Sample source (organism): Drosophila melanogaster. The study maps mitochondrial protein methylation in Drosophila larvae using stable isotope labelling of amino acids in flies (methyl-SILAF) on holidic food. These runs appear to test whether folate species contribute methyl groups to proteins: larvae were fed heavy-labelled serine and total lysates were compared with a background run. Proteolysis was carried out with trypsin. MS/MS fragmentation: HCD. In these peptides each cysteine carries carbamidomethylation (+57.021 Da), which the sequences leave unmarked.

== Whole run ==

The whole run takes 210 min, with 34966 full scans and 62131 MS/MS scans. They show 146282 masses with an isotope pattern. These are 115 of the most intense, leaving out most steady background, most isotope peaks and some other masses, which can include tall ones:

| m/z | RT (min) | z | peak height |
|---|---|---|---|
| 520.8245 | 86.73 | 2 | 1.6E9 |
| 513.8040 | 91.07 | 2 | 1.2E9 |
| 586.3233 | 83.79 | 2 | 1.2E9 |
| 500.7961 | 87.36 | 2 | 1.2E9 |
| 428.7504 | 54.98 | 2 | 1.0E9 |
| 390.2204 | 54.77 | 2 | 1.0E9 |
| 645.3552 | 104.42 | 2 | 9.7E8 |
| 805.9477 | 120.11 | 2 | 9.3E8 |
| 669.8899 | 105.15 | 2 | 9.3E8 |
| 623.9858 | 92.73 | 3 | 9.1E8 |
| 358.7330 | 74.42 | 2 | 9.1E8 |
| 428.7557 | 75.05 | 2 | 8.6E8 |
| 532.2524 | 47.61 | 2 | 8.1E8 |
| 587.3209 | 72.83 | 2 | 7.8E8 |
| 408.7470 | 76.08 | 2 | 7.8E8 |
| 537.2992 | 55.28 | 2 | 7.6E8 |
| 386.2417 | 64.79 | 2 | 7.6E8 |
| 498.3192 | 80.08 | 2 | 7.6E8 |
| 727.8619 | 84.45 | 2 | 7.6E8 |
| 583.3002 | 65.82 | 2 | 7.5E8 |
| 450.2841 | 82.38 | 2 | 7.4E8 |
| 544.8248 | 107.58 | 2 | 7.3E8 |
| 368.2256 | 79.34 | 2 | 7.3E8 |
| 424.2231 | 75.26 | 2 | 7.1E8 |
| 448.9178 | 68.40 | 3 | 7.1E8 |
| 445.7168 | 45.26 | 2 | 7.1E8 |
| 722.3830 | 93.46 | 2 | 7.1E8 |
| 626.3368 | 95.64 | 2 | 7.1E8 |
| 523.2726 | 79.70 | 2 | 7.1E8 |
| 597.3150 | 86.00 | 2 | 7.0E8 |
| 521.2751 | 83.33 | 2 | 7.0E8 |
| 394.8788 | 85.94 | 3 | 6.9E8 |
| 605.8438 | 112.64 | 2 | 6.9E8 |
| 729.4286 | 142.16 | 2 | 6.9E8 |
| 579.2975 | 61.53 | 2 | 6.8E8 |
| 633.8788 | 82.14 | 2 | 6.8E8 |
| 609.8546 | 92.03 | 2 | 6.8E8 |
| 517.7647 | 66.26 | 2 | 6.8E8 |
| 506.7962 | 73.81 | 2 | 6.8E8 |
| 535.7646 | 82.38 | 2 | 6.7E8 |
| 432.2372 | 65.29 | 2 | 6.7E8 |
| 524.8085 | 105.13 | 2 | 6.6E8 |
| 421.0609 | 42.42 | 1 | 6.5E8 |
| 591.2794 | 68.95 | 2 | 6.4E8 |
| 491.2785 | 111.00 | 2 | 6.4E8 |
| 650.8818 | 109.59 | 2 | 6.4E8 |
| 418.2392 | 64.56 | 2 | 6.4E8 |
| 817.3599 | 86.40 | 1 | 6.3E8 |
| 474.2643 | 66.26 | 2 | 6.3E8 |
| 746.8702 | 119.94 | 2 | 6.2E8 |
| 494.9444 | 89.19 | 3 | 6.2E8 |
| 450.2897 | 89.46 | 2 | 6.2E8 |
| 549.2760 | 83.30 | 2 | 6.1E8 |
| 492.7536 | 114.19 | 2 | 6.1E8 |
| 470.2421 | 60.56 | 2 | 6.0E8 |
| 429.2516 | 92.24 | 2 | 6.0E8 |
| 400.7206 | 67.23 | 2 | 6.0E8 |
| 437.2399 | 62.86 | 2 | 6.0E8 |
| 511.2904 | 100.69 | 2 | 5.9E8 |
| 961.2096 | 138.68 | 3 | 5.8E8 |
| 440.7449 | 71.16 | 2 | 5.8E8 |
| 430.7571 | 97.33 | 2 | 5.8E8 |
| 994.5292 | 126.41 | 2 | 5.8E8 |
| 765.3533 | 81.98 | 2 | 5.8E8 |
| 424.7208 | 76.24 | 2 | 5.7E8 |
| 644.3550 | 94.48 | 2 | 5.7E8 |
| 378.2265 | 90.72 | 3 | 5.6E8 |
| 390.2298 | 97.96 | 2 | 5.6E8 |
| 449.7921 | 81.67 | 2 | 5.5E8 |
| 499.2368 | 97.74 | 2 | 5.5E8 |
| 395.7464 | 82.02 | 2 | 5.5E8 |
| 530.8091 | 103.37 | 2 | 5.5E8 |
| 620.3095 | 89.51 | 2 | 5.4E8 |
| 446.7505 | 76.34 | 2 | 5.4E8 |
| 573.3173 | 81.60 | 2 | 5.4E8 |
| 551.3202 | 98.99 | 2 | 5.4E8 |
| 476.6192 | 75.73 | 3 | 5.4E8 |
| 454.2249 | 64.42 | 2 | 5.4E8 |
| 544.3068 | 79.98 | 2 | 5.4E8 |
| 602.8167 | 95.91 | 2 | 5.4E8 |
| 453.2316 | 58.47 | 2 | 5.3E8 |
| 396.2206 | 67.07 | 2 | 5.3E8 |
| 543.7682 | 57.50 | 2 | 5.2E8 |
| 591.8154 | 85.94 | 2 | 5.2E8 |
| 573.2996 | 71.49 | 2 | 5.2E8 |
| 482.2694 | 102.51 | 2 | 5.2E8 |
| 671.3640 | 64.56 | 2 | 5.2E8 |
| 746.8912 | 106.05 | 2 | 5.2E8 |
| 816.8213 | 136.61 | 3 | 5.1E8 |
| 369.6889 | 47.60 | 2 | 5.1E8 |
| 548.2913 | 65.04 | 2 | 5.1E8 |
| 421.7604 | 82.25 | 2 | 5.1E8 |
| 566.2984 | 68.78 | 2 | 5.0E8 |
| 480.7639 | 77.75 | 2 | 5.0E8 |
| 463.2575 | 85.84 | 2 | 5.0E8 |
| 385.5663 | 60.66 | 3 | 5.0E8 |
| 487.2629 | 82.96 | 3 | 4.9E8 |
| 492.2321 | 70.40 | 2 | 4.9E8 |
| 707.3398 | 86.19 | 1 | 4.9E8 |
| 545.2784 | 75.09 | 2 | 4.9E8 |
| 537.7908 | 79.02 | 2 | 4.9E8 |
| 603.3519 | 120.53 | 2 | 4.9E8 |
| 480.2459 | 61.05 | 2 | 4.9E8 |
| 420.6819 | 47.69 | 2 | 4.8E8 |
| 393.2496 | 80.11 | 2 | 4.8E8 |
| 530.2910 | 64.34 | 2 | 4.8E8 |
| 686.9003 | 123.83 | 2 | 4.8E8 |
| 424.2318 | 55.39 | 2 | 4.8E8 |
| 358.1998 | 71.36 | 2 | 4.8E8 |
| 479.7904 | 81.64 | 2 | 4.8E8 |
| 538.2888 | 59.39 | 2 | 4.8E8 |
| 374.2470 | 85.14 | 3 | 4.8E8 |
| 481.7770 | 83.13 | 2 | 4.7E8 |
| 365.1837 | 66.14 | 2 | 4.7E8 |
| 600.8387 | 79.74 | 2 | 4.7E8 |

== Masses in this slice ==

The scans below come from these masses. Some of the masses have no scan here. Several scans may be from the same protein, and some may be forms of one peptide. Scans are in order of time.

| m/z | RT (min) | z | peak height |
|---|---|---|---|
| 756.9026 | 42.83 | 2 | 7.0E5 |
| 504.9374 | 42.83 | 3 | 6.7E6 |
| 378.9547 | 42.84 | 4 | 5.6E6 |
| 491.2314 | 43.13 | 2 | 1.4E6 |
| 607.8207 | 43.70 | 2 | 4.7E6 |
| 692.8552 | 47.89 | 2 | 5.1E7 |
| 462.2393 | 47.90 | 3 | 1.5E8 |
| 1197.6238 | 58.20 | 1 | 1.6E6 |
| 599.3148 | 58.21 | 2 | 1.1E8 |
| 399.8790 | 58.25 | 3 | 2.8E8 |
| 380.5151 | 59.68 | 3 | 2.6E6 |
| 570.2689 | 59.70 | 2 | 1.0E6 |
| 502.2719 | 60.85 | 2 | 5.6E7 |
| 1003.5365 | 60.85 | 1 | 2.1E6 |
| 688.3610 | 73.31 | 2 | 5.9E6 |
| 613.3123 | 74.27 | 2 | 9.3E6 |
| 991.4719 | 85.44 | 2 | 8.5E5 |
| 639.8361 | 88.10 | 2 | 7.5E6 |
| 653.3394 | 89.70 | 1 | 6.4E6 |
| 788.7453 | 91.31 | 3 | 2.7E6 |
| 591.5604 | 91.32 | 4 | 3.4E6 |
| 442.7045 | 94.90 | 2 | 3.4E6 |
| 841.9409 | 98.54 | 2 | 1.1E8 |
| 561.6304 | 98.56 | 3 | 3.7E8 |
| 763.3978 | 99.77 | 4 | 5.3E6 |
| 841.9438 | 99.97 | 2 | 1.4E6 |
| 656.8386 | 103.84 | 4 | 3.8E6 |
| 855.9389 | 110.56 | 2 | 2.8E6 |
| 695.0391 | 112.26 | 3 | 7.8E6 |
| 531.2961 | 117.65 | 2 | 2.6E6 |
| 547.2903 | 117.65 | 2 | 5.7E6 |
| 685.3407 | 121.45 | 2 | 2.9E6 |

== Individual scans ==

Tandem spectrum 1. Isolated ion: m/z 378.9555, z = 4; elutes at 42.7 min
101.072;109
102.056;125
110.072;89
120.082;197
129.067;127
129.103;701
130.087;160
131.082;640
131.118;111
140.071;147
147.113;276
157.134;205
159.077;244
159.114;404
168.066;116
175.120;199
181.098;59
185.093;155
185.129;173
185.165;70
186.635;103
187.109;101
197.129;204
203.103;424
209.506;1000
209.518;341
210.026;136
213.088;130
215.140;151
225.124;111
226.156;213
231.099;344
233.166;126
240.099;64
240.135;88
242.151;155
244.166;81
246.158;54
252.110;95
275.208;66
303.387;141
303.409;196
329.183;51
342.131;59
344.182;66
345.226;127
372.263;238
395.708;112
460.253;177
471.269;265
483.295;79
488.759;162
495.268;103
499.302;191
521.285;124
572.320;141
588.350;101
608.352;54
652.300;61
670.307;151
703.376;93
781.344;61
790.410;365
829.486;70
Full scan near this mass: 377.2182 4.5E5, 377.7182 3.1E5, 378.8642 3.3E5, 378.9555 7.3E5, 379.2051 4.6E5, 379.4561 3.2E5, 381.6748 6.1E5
Peak annotations:
* 147.113 = y(1) +K
* 275.208 = y(2) +K
* 372.263 = y(3) +P
* 186.635 = y(3) 2+
* 829.486 = y(7)
* 521.285 = y(9) 2+ +PD
* 231.099 = b(2) +TE
* 344.182 = b(3) +I
* 129.103 = y(1)-H2O
* 130.087 = y(1)-NH3
* 483.295 = y(4)-H2O
* 242.151 = y(4)-H2O 2+
* 213.088 = b(2)-H2O
* 203.103 = a(2)
* 101.072 = Imm-Q
* 102.056 = Imm-E
Suggested sequence: TEIQPDEKAEPKK [firm, 99%]
Probable second peptide in the scan: SASVSDKDVAR, charge 3, m/z 378.86; its peaks: b(2) 159.077, y(1) 175.120, y(2) 246.158, y(3) 345.226, y(4) 460.253, y(5) 588.350, y(6) 703.376, y(7) 790.410

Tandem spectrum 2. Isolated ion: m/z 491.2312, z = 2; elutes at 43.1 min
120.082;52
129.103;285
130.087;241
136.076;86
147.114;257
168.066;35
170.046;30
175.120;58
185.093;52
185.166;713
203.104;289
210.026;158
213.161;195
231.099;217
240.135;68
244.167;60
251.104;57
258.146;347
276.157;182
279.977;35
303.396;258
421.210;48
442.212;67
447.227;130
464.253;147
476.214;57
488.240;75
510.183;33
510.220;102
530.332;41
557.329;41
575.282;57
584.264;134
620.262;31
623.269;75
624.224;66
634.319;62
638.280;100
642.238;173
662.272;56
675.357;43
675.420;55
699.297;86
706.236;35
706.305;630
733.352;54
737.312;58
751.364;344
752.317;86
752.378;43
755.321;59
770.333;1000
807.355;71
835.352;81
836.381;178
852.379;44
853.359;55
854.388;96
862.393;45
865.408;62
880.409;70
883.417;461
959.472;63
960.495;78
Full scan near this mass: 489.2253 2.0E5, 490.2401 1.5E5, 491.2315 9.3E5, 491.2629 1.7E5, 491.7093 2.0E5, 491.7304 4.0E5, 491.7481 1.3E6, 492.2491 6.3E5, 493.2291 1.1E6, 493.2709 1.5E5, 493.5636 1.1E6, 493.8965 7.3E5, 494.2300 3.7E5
Peak annotations:
* 147.114 = y(1) +K
* 276.157 = y(2) +E
* 510.220 = y(4) +PD(na)
* 638.280 = y(5) +Q
* 751.364 = y(6) +I
* 880.409 = y(7) +E
* 231.099 = b(2) +TE
* 706.305 = b(6)
* 835.352 = b(7) +E
* 129.103 = y(1)-H2O
* 130.087 = y(1)-NH3
* 258.146 = y(2)-H2O
* 620.262 = y(5)-H2O
* 733.352 = y(6)-H2O
* 862.393 = y(7)-H2O
* 203.104 = a(2)
* 807.355 = a(7)
* 476.214 = internal IQPD(na)
Suggested sequence: TEIQPDEK + a sodium ion in place of a proton (+21.982 Da) (site open) [good, 90%]

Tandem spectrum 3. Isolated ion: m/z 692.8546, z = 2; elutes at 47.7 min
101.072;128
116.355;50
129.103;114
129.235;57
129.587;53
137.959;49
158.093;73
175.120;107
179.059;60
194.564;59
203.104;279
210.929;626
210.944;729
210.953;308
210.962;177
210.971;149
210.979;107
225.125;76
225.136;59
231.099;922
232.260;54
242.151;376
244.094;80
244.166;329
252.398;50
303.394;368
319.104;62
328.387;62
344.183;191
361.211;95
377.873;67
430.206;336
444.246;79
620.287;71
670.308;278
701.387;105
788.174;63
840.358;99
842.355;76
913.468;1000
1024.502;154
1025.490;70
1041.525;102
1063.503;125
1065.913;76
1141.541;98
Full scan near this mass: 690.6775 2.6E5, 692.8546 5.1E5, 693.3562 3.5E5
Against scan 1, this peptide measures about 128.10 Da lighter. The peaks in common include that scan's b(2) and b(3). Shifted by that mass: scan 1's y(3) to 244.166 (y(2) here), y(7) to 701.387 (y(6) here).
Peak annotations:
* 244.166 = y(2) +PK
* 444.246 = y(4) +AE
* 701.387 = y(6) +EK
* 913.468 = y(8) +PD
* 1041.525 = y(9) +Q
* 231.099 = b(2) +TE
* 344.183 = b(3) +I
* 1141.541 = b(10)
* 129.103 = y(1)-H2O
* 1024.502 = y(9)-NH3
* 203.104 = a(2)
* 670.308 = internal PDEKAE
* 101.072 = Imm-Q
Suggested sequence: TEIQPDEKAEPK [firm, 99%]

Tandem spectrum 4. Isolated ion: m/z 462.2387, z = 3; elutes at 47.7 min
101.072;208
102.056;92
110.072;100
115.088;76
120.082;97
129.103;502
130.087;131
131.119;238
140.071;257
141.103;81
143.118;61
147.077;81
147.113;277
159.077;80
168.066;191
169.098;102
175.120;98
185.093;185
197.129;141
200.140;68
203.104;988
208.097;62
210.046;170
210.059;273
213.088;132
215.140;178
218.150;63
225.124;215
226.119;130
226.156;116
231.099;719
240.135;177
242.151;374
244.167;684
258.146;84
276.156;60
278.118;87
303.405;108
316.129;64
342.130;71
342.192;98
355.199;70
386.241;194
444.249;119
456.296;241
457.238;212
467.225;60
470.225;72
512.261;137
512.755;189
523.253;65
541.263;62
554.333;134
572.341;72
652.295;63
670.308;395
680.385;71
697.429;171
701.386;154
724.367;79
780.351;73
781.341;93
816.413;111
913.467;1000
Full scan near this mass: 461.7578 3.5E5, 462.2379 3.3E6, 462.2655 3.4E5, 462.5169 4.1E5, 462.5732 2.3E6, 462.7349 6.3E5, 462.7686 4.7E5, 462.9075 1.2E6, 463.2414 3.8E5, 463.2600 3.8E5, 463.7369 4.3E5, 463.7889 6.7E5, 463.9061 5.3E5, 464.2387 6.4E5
Same neutral mass as scan 3, at another charge and at about the same time. Recurring here: that scan's b(2), y(2), y(4), y(6) and y(8).
Peak annotations:
* 147.113 = y(1) +K
* 244.167 = y(2) +P
* 444.249 = y(4) +AE
* 572.341 = y(5) +K
* 701.386 = y(6) +E
* 816.413 = y(7) +D
* 913.467 = y(8) +P
* 457.238 = y(8) 2+
* 231.099 = b(2) +TE
* 129.103 = y(1)-H2O
* 130.087 = y(1)-NH3
* 226.156 = y(2)-H2O
* 355.199 = y(3)-H2O
* 554.333 = y(5)-H2O
* 342.192 = y(6)-H2O 2+
* 512.261 = y(9)-H2O 2+
* 512.755 = y(9)-NH3 2+
* 213.088 = b(2)-H2O
* 203.104 = a(2)
* 200.140 = internal KA
* 226.119 = internal QP
* 240.135 = internal EK-H2O
* 242.151 = internal IQ
* 258.146 = internal EK
* 342.130 = internal PDE
* 470.225 = internal PDEK
* 541.263 = internal PDEKA
* 670.308 = internal PDEKAE
* 101.072 = Imm-Q
* 102.056 = Imm-E
Suggested sequence: TEIQPDEKAEPK [firm, 99%]

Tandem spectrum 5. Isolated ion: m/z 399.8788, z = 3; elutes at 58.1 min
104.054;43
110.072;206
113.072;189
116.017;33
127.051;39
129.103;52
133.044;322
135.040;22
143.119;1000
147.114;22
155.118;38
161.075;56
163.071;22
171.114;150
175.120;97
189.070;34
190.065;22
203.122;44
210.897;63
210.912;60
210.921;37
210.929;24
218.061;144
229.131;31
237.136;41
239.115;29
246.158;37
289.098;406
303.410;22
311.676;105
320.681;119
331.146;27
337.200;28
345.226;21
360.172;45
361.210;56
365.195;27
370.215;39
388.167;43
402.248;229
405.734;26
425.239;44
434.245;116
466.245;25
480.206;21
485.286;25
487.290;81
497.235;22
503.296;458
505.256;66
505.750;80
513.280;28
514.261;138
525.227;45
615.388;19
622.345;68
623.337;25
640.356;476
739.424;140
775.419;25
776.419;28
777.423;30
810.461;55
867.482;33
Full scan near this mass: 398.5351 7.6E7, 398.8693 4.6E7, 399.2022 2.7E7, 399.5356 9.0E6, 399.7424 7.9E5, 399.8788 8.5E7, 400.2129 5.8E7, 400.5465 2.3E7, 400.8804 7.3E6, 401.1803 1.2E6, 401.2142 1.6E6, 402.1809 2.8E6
Peak annotations:
* 175.120 = y(1) +R
* 246.158 = y(2) +A
* 345.226 = y(3) +V
* 402.248 = y(4) +G
* 503.296 = y(5) +T
* 640.356 = y(6) +H
* 320.681 = y(6) 2+
* 739.424 = y(7) +V
* 370.215 = y(7) 2+
* 810.461 = y(8) +A
* 405.734 = y(8) 2+
* 867.482 = y(9) +G
* 434.245 = y(9) 2+
* 514.261 = y(10) 2+ +C
* 171.114 = b(2) +GL
* 331.146 = b(3) +C
* 388.167 = b(4) +G
* 229.131 = y(2)-NH3
* 485.286 = y(5)-H2O
* 622.345 = y(6)-H2O
* 311.676 = y(6)-H2O 2+
* 361.210 = y(7)-H2O 2+
* 425.239 = y(9)-H2O 2+
* 505.256 = y(10)-H2O 2+
* 505.750 = y(10)-NH3 2+
* 143.119 = a(2)
* 360.172 = a(4)
* 190.065 = internal CG-CO
* 218.061 = internal CG
* 237.136 = internal VH
* 239.115 = internal HT
* 289.098 = internal CGA
* 365.195 = internal GAVH
* 110.072 = Imm-H
* 133.044 = Imm-C(cam)
Suggested sequence: GLCGAVHTGVAR [firm, 99%]

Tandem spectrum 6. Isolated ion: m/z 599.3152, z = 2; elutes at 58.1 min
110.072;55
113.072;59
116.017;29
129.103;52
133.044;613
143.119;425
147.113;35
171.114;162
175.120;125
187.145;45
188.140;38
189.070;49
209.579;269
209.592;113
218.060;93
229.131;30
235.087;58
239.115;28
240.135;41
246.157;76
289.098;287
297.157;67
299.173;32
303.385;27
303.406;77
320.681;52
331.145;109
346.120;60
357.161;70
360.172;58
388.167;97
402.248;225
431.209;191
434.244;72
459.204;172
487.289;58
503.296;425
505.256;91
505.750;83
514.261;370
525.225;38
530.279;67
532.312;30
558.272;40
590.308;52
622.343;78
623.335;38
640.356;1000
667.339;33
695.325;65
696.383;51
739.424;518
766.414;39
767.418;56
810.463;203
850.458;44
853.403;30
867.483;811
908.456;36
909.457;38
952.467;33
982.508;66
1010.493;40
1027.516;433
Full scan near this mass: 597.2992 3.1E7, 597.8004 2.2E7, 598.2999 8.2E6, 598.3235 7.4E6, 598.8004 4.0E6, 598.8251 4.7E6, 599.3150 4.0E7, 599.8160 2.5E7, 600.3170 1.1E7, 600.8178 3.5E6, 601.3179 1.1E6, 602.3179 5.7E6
Same neutral mass as scan 5, at another charge and at about the same time. The peaks in common include scan 5's y(5), y(6), y(6) 2+, y(7), y(8), y(9), y(9) 2+ and y(10) 2+.
Peak annotations:
* 175.120 = y(1) +R
* 246.157 = y(2) +A
* 402.248 = y(4) +GV
* 503.296 = y(5) +T
* 640.356 = y(6) +H
* 320.681 = y(6) 2+
* 739.424 = y(7) +V
* 810.463 = y(8) +A
* 867.483 = y(9) +G
* 434.244 = y(9) 2+
* 1027.516 = y(10) +C
* 514.261 = y(10) 2+
* 171.114 = b(2) +GL
* 331.145 = b(3) +C
* 388.167 = b(4) +G
* 459.204 = b(5) +A
* 558.272 = b(6) +V
* 853.403 = b(9) +HTG
* 952.467 = b(10) +V
* 229.131 = y(2)-NH3
* 622.343 = y(6)-H2O
* 623.335 = y(6)-NH3
* 850.458 = y(9)-NH3
* 1010.493 = y(10)-NH3
* 505.256 = y(10)-H2O 2+
* 505.750 = y(10)-NH3 2+
* 143.119 = a(2)
* 360.172 = a(4)
* 431.209 = a(5)
* 530.279 = a(6)
* 590.308 = prec-H2O 2+
* 218.060 = internal CG
* 239.115 = internal HT
* 289.098 = internal CGA
* 110.072 = Imm-H
* 133.044 = Imm-C(cam)
Suggested sequence: GLCGAVHTGVAR [firm, 99%]

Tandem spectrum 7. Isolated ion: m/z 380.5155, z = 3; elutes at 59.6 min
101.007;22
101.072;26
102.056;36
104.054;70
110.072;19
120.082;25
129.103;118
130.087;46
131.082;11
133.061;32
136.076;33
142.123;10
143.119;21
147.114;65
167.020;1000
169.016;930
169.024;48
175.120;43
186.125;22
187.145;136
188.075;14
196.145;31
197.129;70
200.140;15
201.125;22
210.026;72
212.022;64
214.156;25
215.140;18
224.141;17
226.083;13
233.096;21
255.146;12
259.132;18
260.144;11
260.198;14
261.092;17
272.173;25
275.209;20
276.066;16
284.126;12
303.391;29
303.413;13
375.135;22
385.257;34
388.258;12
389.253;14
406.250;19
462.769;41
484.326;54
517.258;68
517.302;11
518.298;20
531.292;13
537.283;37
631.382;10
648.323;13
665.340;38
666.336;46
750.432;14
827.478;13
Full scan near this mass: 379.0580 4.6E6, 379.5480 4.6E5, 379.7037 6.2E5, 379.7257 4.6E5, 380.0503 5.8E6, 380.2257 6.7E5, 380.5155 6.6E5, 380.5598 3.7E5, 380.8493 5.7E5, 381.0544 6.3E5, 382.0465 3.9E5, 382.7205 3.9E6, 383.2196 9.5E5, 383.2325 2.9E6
Peak annotations:
* 147.114 = y(1) +K
* 275.209 = y(2) +K
* 406.250 = y(3) +M
* 666.336 = y(5) +EM
* 261.092 = b(2) +ME
* 375.135 = b(3) +N
* 129.103 = y(1)-H2O
* 130.087 = y(1)-NH3
* 648.323 = y(5)-H2O
* 233.096 = a(2)
* 102.056 = Imm-E
* 104.054 = Imm-M
Suggested sequence: MENVEMMKK [good, 90%]

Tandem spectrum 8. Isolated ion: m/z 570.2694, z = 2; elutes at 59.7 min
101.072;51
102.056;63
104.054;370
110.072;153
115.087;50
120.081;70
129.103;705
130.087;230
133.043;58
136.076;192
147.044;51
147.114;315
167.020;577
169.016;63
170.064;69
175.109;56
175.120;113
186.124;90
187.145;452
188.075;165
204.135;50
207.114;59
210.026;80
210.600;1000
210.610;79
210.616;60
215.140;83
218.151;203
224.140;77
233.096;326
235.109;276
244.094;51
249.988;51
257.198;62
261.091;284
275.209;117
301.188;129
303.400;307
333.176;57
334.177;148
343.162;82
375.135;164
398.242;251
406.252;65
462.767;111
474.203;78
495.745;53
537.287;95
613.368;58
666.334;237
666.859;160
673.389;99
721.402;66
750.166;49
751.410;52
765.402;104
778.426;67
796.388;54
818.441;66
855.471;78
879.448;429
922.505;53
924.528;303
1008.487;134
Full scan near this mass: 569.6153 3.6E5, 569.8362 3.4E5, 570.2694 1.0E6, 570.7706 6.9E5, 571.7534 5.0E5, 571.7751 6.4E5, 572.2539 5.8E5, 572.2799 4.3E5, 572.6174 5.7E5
Same neutral mass as scan 7, at another charge and at about the same time. The peaks in common include that scan's b(2), b(3), y(1), y(2), y(3) and y(5).
Peak annotations:
* 147.114 = y(1) +K
* 275.209 = y(2) +K
* 406.252 = y(3) +M
* 537.287 = y(4) +M
* 666.334 = y(5) +E
* 765.402 = y(6) +V
* 879.448 = y(7) +N
* 1008.487 = y(8) +E
* 261.091 = b(2) +ME
* 375.135 = b(3) +N
* 474.203 = b(4) +V
* 129.103 = y(1)-H2O
* 130.087 = y(1)-NH3
* 257.198 = y(2)-H2O
* 495.745 = y(8)-H2O 2+
* 233.096 = a(2)
* 343.162 = internal ENV
* 102.056 = Imm-E
* 104.054 = Imm-M
Suggested sequence: MENVEMMKK [firm, 99%]

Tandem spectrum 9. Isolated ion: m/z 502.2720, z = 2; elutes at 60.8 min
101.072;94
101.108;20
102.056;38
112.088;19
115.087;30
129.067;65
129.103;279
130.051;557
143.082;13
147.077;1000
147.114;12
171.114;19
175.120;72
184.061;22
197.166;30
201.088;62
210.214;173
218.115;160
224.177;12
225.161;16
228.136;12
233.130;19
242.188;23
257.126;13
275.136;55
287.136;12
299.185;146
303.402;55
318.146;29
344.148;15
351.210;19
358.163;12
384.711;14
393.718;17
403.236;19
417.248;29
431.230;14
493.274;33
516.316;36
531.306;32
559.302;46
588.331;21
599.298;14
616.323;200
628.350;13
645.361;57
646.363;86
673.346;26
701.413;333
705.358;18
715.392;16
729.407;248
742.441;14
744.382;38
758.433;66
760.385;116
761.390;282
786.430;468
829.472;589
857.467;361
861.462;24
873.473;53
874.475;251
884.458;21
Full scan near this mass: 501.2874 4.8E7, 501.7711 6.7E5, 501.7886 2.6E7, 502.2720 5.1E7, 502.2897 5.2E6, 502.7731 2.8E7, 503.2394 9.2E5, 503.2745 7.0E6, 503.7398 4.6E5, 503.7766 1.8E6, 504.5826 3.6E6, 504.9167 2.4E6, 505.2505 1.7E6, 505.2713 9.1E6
Peak annotations:
* 147.077 = y(1) +Q
* 218.115 = y(2) +A
* 275.136 = y(3) +G
* 705.358 = y(7)
* 861.462 = y(8) +R
* 431.230 = y(8) 2+
* 143.082 = b(2) +AA
* 299.185 = b(3) +R
* 559.302 = b(5) +PY
* 616.323 = b(6) +G
* 729.407 = b(7) +I
* 786.430 = b(8) +G
* 393.718 = b(8) 2+
* 857.467 = b(9) +A
* 129.067 = y(1)-H2O
* 130.051 = y(1)-NH3
* 201.088 = y(2)-NH3
* 257.126 = y(3)-H2O
* 599.298 = b(6)-NH3
* 384.711 = b(8)-H2O 2+
* 115.087 = a(2)
* 531.306 = a(5)
* 588.331 = a(6)
* 701.413 = a(7)
* 758.433 = a(8)
* 829.472 = a(9)
* 171.114 = internal GI
* 228.136 = internal GIG
* 318.146 = internal PYG
* 101.072 = Imm-Q
* 112.088 = Imm-R-NH3
Suggested sequence: AARPYGIGAQ [firm, 99%]

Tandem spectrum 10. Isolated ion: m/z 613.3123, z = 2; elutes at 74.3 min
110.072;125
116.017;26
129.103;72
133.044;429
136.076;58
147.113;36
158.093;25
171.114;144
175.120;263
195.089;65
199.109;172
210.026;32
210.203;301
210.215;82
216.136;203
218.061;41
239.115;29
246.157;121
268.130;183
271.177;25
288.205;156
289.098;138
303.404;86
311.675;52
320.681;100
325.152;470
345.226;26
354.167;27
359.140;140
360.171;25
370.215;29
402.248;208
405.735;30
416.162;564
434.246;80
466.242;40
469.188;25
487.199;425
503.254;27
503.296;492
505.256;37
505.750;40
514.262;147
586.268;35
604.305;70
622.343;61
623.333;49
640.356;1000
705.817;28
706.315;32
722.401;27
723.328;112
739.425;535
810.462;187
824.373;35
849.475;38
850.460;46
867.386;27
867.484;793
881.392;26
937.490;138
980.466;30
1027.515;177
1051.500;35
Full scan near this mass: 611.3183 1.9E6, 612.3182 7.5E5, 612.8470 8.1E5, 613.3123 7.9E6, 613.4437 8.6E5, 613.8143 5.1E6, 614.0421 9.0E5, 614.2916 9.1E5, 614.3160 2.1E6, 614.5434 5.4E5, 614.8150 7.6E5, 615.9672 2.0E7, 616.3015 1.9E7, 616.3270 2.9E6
Against scan 6, this peptide measures about 27.99 Da heavier. Shared peaks include scan 6's y(6), y(6) 2+, y(7), y(8), y(9), y(9) 2+, y(10) and y(10) 2+. Shifted by that mass: scan 6's b(2) to 199.109, b(3) to 359.140, b(4) to 416.162, b(5) to 487.199, b(6) to 586.268.
Peak annotations:
* 175.120 = y(1) +R
* 246.157 = y(2) +A
* 345.226 = y(3) +V
* 402.248 = y(4) +G
* 503.296 = y(5) +T
* 640.356 = y(6) +H
* 320.681 = y(6) 2+
* 739.425 = y(7) +V
* 370.215 = y(7) 2+
* 810.462 = y(8) +A
* 405.735 = y(8) 2+
* 867.484 = y(9) +G
* 434.246 = y(9) 2+
* 1027.515 = y(10) +C
* 514.262 = y(10) 2+
* 199.109 = b(2) +(fo)-GL
* 359.140 = b(3) +C
* 416.162 = b(4) +G
* 487.199 = b(5) +A
* 586.268 = b(6) +V
* 723.328 = b(7) +H
* 824.373 = b(8) +T
* 881.392 = b(9) +G
* 980.466 = b(10) +V
* 1051.500 = b(11) +A
* 158.093 = y(1)-NH3
* 622.343 = y(6)-H2O
* 623.333 = y(6)-NH3
* 311.675 = y(6)-H2O 2+
* 722.401 = y(7)-NH3
* 849.475 = y(9)-H2O
* 850.460 = y(9)-NH3
* 505.256 = y(10)-H2O 2+
* 505.750 = y(10)-NH3 2+
* 469.188 = b(5)-H2O
* 171.114 = a(2)
* 604.305 = prec-H2O 2+
* 218.061 = internal CG
* 239.115 = internal HT
* 289.098 = internal CGA
* 110.072 = Imm-H
* 133.044 = Imm-C(cam)
Suggested sequence: (fo)-GLCGAVHTGVAR [good, 90%]

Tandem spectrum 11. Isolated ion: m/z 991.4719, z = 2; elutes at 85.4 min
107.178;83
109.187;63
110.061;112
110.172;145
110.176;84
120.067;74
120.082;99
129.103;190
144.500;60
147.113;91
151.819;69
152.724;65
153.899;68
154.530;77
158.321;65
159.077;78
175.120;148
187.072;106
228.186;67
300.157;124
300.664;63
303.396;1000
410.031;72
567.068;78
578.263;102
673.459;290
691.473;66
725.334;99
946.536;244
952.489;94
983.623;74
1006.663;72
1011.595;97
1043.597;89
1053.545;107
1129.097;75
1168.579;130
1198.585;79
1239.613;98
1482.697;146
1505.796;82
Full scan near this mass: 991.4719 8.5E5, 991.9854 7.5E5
Peak annotations:
* 147.113 = y(1) +K
* 578.263 = y(5)
* 725.334 = y(6) +F
* 952.489 = y(8) +KV
* 1053.545 = y(9) +T
* 1168.579 = y(10) +N(deam)
* 1239.613 = y(11) +A
* 187.072 = b(2) +GE
* 300.157 = b(3) +L
* 129.103 = y(1)-H2O
* 159.077 = a(2)
* 120.082 = Imm-F
Suggested sequence: GELAQDEAN(deam)TKVFCVGDK [fair, 70%] or GELAQDEANTKVFCVGDK with an M+1 precursor [speculative, 15%] or something else [speculative, 15%]

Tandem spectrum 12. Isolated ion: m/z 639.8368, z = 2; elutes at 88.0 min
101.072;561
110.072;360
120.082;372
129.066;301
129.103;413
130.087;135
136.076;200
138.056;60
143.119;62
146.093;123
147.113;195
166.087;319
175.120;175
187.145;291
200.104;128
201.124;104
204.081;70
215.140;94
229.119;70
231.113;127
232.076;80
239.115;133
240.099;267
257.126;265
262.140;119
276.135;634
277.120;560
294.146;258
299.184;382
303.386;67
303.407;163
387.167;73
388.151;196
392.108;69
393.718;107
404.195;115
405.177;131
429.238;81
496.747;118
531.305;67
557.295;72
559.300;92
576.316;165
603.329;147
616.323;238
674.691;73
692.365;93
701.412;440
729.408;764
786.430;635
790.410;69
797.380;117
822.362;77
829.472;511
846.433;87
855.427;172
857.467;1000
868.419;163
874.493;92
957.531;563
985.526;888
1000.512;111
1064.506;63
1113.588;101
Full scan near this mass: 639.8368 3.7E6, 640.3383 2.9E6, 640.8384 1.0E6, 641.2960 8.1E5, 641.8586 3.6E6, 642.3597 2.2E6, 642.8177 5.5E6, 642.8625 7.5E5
Against scan 9, the neutral mass is about 275.13 Da heavier. The peaks in common include scan 9's b(3), b(5), b(6), b(7), b(8), b(8) 2+ and b(9).
Peak annotations:
* 166.087 = y(1) +F
* 294.146 = y(2) +Q
* 299.184 = b(3) +AAR
* 559.300 = b(5) +PY
* 616.323 = b(6) +G
* 729.408 = b(7) +I
* 786.430 = b(8) +G
* 393.718 = b(8) 2+
* 857.467 = b(9) +A
* 429.238 = b(9) 2+
* 985.526 = b(10) +Q
* 1113.588 = b(11) +Q
* 557.295 = b(11) 2+
* 276.135 = y(2)-H2O
* 277.120 = y(2)-NH3
* 404.195 = y(3)-H2O
* 405.177 = y(3)-NH3
* 531.305 = a(5)
* 701.412 = a(7)
* 829.472 = a(9)
* 957.531 = a(10)
* 129.066 = internal GA
* 200.104 = internal AQ
* 257.126 = internal QQ
* 101.072 = Imm-Q
* 120.082 = Imm-F
* 136.076 = Imm-Y
Suggested sequence: AARPYGIGAQQF [firm, 99%]

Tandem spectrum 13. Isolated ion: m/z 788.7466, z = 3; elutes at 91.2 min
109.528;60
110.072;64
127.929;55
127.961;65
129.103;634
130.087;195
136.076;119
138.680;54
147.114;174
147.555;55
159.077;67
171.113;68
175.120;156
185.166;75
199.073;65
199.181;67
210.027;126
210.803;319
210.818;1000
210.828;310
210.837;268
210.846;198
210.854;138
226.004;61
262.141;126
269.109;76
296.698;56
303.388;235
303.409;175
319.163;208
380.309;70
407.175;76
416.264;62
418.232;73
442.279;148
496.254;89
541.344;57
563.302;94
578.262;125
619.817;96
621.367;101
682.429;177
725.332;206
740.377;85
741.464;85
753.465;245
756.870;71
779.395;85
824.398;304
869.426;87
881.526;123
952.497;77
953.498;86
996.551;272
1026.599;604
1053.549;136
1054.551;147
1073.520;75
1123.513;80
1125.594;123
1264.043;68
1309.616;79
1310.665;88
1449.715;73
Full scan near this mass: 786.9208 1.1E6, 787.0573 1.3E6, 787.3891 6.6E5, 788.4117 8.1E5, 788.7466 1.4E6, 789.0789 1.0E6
Peak annotations:
* 147.114 = y(1) +K
* 262.141 = y(2) +D
* 319.163 = y(3) +G
* 418.232 = y(4) +V
* 578.262 = y(5) +C
* 725.332 = y(6) +F
* 824.398 = y(7) +V
* 952.497 = y(8) +K
* 1053.549 = y(9) +T
* 619.817 = y(11) 2+ +AN
* 682.429 = b(6)
* 753.465 = b(7) +A
* 881.526 = b(8) +Q
* 996.551 = b(9) +D
* 1125.594 = b(10) +E
* 563.302 = b(10) 2+
* 1310.665 = b(12) +AN
* 129.103 = y(1)-H2O
* 130.087 = y(1)-NH3
* 199.181 = a(2)
* 407.175 = internal VFC
* 953.498 = y(8) isotope
* 1054.551 = y(9) isotope
Suggested sequence: LIRGELAQDEANTKVFCVGDK with an M+1 precursor [firm, 99%]

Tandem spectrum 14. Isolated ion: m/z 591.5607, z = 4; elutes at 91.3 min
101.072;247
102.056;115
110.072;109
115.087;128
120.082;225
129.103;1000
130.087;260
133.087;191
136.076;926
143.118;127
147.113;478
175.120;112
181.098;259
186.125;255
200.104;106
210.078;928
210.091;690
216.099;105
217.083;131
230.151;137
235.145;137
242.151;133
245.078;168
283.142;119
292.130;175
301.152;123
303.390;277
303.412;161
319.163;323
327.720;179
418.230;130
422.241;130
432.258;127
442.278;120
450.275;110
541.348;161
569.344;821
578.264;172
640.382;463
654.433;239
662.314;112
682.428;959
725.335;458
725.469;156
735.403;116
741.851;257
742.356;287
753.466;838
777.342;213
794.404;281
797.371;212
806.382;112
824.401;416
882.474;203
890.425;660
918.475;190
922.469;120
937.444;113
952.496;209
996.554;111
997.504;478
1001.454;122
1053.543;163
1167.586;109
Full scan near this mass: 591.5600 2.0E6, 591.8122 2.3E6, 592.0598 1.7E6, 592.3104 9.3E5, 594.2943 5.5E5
Peak annotations:
* 147.113 = y(1) +K
* 319.163 = y(3) +GD
* 418.230 = y(4) +V
* 578.264 = y(5) +C
* 725.335 = y(6) +F
* 824.401 = y(7) +V
* 952.496 = y(8) +K
* 1053.543 = y(9) +T
* 1167.586 = y(10) +N
* 741.851 = y(13) 2+ +DEA
* 569.344 = b(5)
* 682.428 = b(6) +L
* 753.466 = b(7) +A
* 996.554 = b(9) +QD
* 129.103 = y(1)-H2O
* 130.087 = y(1)-NH3
* 301.152 = y(3)-H2O
* 797.371 = y(14)-NH3 2+
* 432.258 = b(8)-H2O 2+
* 541.348 = a(5)
* 654.433 = a(6)
* 725.469 = a(7)
* 101.072 = Imm-Q
* 102.056 = Imm-E
* 120.082 = Imm-F
* 742.356 = y(13) 2+ isotope
Suggested sequence: LIRGELAQDEANTKVFCVGDK [firm, 99%]

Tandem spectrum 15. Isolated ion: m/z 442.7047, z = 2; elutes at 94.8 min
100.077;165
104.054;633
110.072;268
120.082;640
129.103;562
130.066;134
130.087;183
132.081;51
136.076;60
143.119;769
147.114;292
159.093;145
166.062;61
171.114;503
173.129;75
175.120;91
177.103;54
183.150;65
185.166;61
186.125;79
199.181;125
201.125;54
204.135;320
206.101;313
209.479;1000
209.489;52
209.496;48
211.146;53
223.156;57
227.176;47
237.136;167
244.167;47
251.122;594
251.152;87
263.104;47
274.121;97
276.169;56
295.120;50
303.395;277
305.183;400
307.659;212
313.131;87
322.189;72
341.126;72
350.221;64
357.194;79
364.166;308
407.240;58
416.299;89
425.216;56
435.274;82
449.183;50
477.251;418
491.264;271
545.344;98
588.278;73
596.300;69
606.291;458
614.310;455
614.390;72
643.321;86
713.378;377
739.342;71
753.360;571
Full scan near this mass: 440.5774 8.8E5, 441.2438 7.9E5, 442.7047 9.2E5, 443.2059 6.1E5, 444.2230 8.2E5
Peak annotations:
* 147.114 = y(1) +K
* 204.135 = y(2) +G
* 305.183 = y(3) +T
* 491.264 = y(4) +W
* 606.291 = y(5) +D
* 753.360 = y(6) +F
* 129.103 = y(1)-H2O
* 130.087 = y(1)-NH3
* 186.125 = y(2)-H2O
* 588.278 = y(5)-H2O
* 251.122 = a(2)
* 449.183 = internal FDW
* 104.054 = Imm-M
* 120.082 = Imm-F
* 159.093 = Imm-W
Suggested sequence: MFDWTGK [firm, 99%]

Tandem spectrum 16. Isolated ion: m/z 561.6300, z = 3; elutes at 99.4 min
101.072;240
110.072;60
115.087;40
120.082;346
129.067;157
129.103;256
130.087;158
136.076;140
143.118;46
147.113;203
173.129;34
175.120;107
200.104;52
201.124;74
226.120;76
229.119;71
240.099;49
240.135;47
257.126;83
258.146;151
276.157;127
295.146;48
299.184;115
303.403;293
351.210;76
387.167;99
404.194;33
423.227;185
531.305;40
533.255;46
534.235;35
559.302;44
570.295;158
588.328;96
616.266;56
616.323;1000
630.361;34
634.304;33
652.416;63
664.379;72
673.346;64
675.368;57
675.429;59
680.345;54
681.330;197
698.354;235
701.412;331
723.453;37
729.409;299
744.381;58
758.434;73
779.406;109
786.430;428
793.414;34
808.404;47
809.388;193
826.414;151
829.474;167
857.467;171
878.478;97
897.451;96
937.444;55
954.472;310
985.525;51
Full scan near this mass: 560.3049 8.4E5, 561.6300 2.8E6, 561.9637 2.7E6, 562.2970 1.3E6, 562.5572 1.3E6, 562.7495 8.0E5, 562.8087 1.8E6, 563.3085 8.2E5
Compared with scan 12, this peptide measures about 404.21 Da heavier. Shared peaks include that scan's b(3), b(5), b(6), b(7), b(8), b(9) and b(10). Moved by the same mass: that scan's y(1) to 570.295 (y(4) here), y(2) to 698.354 (y(5) here).
Peak annotations:
* 147.113 = y(1) +K
* 276.157 = y(2) +E
* 423.227 = y(3) +F
* 570.295 = y(4) +F
* 698.354 = y(5) +Q
* 826.414 = y(6) +Q
* 897.451 = y(7) +A
* 954.472 = y(8) +G
* 299.184 = b(3) +AAR
* 559.302 = b(5) +PY
* 616.323 = b(6) +G
* 729.409 = b(7) +I
* 786.430 = b(8) +G
* 857.467 = b(9) +A
* 985.525 = b(10) +Q
* 129.103 = y(1)-H2O
* 130.087 = y(1)-NH3
* 258.146 = y(2)-H2O
* 680.345 = y(5)-H2O
* 681.330 = y(5)-NH3
* 808.404 = y(6)-H2O
* 809.388 = y(6)-NH3
* 937.444 = y(8)-NH3
* 115.087 = a(2)
* 531.305 = a(5)
* 588.328 = a(6)
* 701.412 = a(7)
* 758.434 = a(8)
* 829.474 = a(9)
* 129.067 = internal GA
* 200.104 = internal AQ
* 257.126 = internal QQ
* 295.146 = internal FF
* 404.194 = internal QQF
* 101.072 = Imm-Q
* 120.082 = Imm-F
* 136.076 = Imm-Y
Suggested sequence: AARPYGIGAQQFFEK [firm, 99%]

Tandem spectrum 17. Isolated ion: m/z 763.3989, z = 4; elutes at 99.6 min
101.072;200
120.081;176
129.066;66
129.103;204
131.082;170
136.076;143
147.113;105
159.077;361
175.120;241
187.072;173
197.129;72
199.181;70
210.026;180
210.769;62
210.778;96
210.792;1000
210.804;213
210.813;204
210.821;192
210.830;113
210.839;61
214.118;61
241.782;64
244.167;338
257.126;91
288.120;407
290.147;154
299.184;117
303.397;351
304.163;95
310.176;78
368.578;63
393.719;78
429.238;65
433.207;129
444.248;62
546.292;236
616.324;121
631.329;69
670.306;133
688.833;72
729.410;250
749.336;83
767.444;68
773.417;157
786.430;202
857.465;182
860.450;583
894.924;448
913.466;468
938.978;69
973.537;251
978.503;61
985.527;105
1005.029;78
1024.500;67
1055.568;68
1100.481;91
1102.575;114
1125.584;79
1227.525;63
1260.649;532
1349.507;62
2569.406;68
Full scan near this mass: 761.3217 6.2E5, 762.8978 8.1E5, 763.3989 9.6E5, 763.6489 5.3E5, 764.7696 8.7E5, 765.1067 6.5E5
Peak annotations:
* 147.113 = y(1) +K
* 244.167 = y(2) +P
* 444.248 = y(4) +AE
* 913.466 = y(8)
* 299.184 = b(3) +AAR
* 616.324 = b(6) +PYG
* 729.410 = b(7) +I
* 786.430 = b(8) +G
* 393.719 = b(8) 2+
* 857.465 = b(9) +A
* 429.238 = b(9) 2+
* 985.527 = b(10) +Q
* 1260.649 = b(12) +QF
* 129.103 = y(1)-H2O
* 1024.500 = y(9)-NH3
* 938.978 = b(17)-H2O 2+
* 257.126 = internal GAQ
* 670.306 = internal PDEKAE
* 101.072 = Imm-Q
* 120.081 = Imm-F
* 136.076 = Imm-Y
Suggested sequence: AARPYGIGAQQFFEKTEIQPDEKAEPK with an M+2 precursor [good, 90%]

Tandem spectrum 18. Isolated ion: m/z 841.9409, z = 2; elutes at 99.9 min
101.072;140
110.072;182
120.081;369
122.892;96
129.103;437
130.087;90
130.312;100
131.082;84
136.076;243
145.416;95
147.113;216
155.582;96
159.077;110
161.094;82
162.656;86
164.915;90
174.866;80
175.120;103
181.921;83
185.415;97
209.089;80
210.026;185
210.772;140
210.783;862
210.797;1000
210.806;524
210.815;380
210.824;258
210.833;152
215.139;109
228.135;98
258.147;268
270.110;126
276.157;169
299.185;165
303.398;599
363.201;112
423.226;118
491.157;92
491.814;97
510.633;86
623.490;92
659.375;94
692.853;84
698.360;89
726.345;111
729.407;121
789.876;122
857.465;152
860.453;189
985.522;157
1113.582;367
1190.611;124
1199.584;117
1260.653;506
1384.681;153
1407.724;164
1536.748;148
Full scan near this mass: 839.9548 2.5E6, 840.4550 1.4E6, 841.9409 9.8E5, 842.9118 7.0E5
The same neutral mass as scan 16, at another charge and at about the same time. Shared peaks include that scan's b(3), b(7), b(9), b(10), y(1), y(2), y(3) and y(5).
Peak annotations:
* 147.113 = y(1) +K
* 276.157 = y(2) +E
* 423.226 = y(3) +F
* 698.360 = y(5) +QF
* 1384.681 = y(12)
* 692.853 = y(12) 2+
* 299.185 = b(3) +AAR
* 729.407 = b(7)
* 857.465 = b(9) +GA
* 985.522 = b(10) +Q
* 1113.582 = b(11) +Q
* 1260.653 = b(12) +F
* 1407.724 = b(13) +F
* 1536.748 = b(14) +E
* 129.103 = y(1)-H2O
* 130.087 = y(1)-NH3
* 258.147 = y(2)-H2O
* 228.135 = internal GIG
* 101.072 = Imm-Q
* 120.081 = Imm-F
* 136.076 = Imm-Y
Suggested sequence: AARPYGIGAQQFFEK [firm, 99%]

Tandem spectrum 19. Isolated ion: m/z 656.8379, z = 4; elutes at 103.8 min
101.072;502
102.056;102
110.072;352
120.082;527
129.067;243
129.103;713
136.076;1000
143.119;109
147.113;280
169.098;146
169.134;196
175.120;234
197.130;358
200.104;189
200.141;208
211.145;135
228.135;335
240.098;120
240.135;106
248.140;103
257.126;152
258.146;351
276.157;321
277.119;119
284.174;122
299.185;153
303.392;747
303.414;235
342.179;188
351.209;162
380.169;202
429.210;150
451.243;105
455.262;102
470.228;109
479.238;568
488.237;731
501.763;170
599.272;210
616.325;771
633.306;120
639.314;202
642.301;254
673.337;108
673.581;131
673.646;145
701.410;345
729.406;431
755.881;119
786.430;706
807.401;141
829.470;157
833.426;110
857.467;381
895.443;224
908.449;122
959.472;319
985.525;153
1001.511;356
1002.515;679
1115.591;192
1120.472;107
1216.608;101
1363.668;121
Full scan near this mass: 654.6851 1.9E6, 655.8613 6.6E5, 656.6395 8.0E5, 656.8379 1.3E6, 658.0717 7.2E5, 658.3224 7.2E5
Peak annotations:
* 147.113 = y(1) +K
* 276.157 = y(2) +E
* 488.237 = y(4) +PD
* 959.472 = y(8)
* 1216.608 = y(10) +EK
* 1363.668 = y(11) +F
* 755.881 = y(12) 2+ +F
* 299.185 = b(3) +AAR
* 616.325 = b(6) +PYG
* 729.406 = b(7) +I
* 786.430 = b(8) +G
* 857.467 = b(9) +A
* 985.525 = b(10) +Q
* 129.103 = y(1)-H2O
* 258.146 = y(2)-H2O
* 470.228 = y(4)-H2O
* 599.272 = y(5)-NH3
* 673.337 = y(11)-H2O 2+
* 701.410 = a(7)
* 829.470 = a(9)
* 228.135 = internal GIG
* 257.126 = internal GAQ
* 101.072 = Imm-Q
* 102.056 = Imm-E
* 120.082 = Imm-F
* 136.076 = Imm-Y
Suggested sequence: AARPYGIGAQQFFEKTEIQPDEK with an M+1 precursor [firm, 98%]

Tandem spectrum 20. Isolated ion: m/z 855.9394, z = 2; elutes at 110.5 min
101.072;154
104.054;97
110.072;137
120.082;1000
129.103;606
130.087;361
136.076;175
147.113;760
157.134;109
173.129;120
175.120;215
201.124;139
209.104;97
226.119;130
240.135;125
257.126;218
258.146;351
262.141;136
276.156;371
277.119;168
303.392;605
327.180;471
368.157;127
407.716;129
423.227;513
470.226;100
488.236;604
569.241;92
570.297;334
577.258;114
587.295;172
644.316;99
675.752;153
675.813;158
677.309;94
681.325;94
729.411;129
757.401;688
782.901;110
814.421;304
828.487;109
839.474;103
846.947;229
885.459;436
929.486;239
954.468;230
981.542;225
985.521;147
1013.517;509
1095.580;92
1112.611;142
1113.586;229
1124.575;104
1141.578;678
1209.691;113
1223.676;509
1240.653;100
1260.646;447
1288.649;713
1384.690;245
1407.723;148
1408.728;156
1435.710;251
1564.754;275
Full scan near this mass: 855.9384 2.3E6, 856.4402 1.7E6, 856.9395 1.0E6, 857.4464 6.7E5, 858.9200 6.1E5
Relative to scan 16, the neutral mass is about 28.00 Da heavier. Shared peaks include that scan's y(1), y(2), y(3), y(4) and y(8). Moved by the same mass: that scan's b(3) to 327.180, b(5) to 587.295, b(6) to 644.316, b(7) to 757.401, b(8) to 814.421.
Peak annotations:
* 147.113 = y(1) +K
* 276.156 = y(2) +E
* 423.227 = y(3) +F
* 570.297 = y(4) +F
* 954.468 = y(8)
* 1124.575 = y(10) +GI
* 1384.690 = y(12) +PY
* 327.180 = b(3) +(fo)-AAR
* 587.295 = b(5) +PY
* 644.316 = b(6) +G
* 757.401 = b(7) +I
* 814.421 = b(8) +G
* 407.716 = b(8) 2+
* 885.459 = b(9) +A
* 1013.517 = b(10) +Q
* 1141.578 = b(11) +Q
* 1288.649 = b(12) +F
* 1435.710 = b(13) +F
* 1564.754 = b(14) +E
* 129.103 = y(1)-H2O
* 130.087 = y(1)-NH3
* 258.146 = y(2)-H2O
* 681.325 = y(5)-NH3
* 729.411 = a(7)
* 985.521 = a(10)
* 1113.586 = a(11)
* 1260.646 = a(12)
* 1407.723 = a(13)
* 257.126 = internal QQ
* 277.119 = internal FE
* 101.072 = Imm-Q
* 120.082 = Imm-F
* 136.076 = Imm-Y
* 1408.728 = a(13) isotope
Suggested sequence: (fo)-AARPYGIGAQQFFEK [fair, 65%] or something else [speculative, 35%]

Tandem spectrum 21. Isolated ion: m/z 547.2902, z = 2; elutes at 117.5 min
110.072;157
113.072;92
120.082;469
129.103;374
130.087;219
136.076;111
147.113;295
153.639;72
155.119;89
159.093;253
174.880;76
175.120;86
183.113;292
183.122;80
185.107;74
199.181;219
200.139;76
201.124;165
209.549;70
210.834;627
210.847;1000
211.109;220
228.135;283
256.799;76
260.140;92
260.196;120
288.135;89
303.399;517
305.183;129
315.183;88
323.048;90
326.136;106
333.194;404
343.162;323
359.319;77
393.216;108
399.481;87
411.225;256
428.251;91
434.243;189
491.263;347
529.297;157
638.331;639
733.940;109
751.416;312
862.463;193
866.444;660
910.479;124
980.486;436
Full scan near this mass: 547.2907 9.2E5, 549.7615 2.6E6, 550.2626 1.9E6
Peak annotations:
* 147.113 = y(1) +K
* 333.194 = y(2) +W
* 434.243 = y(3) +T
* 491.263 = y(4) +G
* 638.331 = y(5) +F
* 751.416 = y(6) +L
* 866.444 = y(7) +D
* 980.486 = y(8) +N
* 228.135 = b(2) +LN
* 343.162 = b(3) +D
* 129.103 = y(1)-H2O
* 130.087 = y(1)-NH3
* 315.183 = y(2)-H2O
* 211.109 = b(2)-NH3
* 326.136 = b(3)-NH3
* 200.139 = a(2)
* 260.140 = internal TW-CO
* 288.135 = internal TW
* 120.082 = Imm-F
* 159.093 = Imm-W
Suggested sequence: LNDLFGTWK [firm, 99%]

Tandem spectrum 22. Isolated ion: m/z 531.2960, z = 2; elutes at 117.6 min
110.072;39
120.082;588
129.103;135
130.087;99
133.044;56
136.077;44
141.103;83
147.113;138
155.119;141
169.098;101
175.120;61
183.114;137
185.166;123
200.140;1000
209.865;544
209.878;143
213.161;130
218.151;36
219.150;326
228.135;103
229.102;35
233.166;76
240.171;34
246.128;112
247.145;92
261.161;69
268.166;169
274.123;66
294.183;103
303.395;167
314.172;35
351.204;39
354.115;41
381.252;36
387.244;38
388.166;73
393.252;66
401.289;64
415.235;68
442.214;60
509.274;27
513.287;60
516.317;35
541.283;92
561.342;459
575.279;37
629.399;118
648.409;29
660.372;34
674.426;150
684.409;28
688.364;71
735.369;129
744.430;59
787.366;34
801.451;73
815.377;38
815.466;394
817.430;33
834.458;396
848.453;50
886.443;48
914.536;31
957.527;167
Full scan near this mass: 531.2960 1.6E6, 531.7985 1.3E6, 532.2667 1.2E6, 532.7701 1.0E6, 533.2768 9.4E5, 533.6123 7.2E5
Peak annotations:
* 147.113 = y(1) +K
* 294.183 = y(2) +F
* 393.252 = y(3) +V
* 561.342 = y(5) +PA
* 674.426 = y(6) +L
* 834.458 = y(7) +C
* 228.135 = b(2) +NI
* 388.166 = b(3) +C
* 129.103 = y(1)-H2O
* 130.087 = y(1)-NH3
* 817.430 = y(7)-NH3
* 200.140 = a(2)
* 268.166 = internal PAV
* 381.252 = internal LPAV
* 415.235 = internal PAVF
* 442.214 = internal CLPA
* 120.082 = Imm-F
* 133.044 = Imm-C(cam)
Suggested sequence: NICLPAVFK [firm, 99%]
Probable second peptide in the scan: FVADLDLIR, charge 2, m/z 531.31; its peaks: y(1) 175.120, b(2) 247.145, y(3) 401.289, y(4) 516.317, y(5) 629.399, y(6) 744.430, y(7) 815.466, y(8) 914.536

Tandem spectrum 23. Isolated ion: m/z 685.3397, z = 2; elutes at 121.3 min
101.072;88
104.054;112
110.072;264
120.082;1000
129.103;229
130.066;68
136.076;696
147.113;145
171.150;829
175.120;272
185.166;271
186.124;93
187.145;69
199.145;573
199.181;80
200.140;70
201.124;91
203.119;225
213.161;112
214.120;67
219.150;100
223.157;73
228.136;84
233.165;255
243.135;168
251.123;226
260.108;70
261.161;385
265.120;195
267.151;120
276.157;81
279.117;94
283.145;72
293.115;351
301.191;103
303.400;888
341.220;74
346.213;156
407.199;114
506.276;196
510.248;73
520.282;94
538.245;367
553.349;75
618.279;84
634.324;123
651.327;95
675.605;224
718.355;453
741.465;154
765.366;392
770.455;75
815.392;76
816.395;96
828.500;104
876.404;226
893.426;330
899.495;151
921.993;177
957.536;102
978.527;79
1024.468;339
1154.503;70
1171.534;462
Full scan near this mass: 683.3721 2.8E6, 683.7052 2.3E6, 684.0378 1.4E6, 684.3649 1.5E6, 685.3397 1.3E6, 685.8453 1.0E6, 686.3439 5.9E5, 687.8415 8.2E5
Peak annotations:
* 147.113 = y(1) +K
* 276.157 = y(2) +E
* 407.199 = y(3) +M
* 520.282 = y(4) +L
* 634.324 = y(5) +N
* 765.366 = y(6) +M
* 893.426 = y(7) +Q
* 1024.468 = y(8) +M
* 1171.534 = y(9) +F
* 199.145 = b(2) +VV
* 346.213 = b(3) +F
* 129.103 = y(1)-H2O
* 876.404 = y(7)-NH3
* 1154.503 = y(9)-NH3
* 171.150 = a(2)
* 200.140 = internal NL-CO
* 228.136 = internal NL
* 251.123 = internal FM-CO
* 260.108 = internal MQ
* 279.117 = internal FM
* 101.072 = Imm-Q
* 104.054 = Imm-M
* 120.082 = Imm-F
Suggested sequence: VVFMQMNLMEK [firm, 99%]

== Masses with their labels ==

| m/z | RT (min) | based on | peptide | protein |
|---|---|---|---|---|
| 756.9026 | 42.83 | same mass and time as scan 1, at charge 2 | TEIQPDEKAEPKK | ATPsyngamma |
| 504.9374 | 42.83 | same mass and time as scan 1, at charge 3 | TEIQPDEKAEPKK | ATPsyngamma |
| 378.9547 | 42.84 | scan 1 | TEIQPDEKAEPKK | ATPsyngamma |
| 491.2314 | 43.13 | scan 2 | TEIQPDEK + a sodium ion in place of a proton (+21.982 Da) (site open) | ATPsyngamma |
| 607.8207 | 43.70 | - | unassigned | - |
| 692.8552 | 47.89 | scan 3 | TEIQPDEKAEPK | ATPsyngamma |
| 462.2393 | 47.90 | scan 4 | TEIQPDEKAEPK | ATPsyngamma |
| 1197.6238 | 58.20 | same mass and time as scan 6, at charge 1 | GLCGAVHTGVAR | ATPsyngamma |
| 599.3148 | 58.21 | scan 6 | GLCGAVHTGVAR | ATPsyngamma |
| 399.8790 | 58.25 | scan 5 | GLCGAVHTGVAR | ATPsyngamma |
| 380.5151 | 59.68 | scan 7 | MENVEMMKK | Fbp2 |
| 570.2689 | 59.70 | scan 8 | MENVEMMKK | Fbp2 |
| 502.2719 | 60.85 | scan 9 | AARPYGIGAQ | ATPsyngamma |
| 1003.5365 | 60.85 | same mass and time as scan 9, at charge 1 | AARPYGIGAQ | ATPsyngamma |
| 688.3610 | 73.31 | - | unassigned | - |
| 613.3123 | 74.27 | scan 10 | (fo)-GLCGAVHTGVAR | ATPsyngamma |
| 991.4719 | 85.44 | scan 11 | GELAQDEAN(deam)TKVFCVGDK (uncertain) | ATPsyngamma |
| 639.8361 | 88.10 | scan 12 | AARPYGIGAQQF | ATPsyngamma |
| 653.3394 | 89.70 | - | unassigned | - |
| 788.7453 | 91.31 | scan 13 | LIRGELAQDEANTKVFCVGDK with an M+1 precursor | ATPsyngamma |
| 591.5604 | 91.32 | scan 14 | LIRGELAQDEANTKVFCVGDK | ATPsyngamma |
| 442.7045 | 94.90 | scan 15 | MFDWTGK | Fbp2 |
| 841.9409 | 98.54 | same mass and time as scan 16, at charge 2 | AARPYGIGAQQFFEK | ATPsyngamma |
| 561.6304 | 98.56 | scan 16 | AARPYGIGAQQFFEK | ATPsyngamma |
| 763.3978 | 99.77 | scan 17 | AARPYGIGAQQFFEKTEIQPDEKAEPK with an M+2 precursor | ATPsyngamma |
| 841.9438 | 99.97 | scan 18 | AARPYGIGAQQFFEK | ATPsyngamma |
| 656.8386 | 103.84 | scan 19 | AARPYGIGAQQFFEKTEIQPDEK with an M+1 precursor | ATPsyngamma |
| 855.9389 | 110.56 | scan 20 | (fo)-AARPYGIGAQQFFEK (uncertain) | ATPsyngamma, if the peptide is right |
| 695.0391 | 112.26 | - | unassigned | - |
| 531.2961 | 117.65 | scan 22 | NICLPAVFK | RpL4 |
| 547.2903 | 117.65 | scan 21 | LNDLFGTWK | RpL4 |
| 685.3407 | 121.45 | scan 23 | VVFMQMNLMEK | Fbp2 |

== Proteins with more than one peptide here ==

- Scans 1, 2, 3, 4, 5, 6, 9, 10, 11, 12, 13, 14, 16, 17, 18 and 19: 11 peptides of ATP synthase subunit gamma, mitochondrial (ATPsyngamma, O01666). These scans cover residues 66-93 and 103-135 of its 297 residues. Scan 20 may belong here too.
- Scans 7, 8, 15 and 23: 3 peptides of Fat body protein 2 (Fbp2, P54398). These scans cover residues 1-7, 40-48 and 58-68 of its 256 residues.
- Scans 21 and 22: 2 peptides of Large ribosomal subunit protein uL4 (RpL4, P09180). These scans cover residues 24-32 and 263-271 of its 401 residues.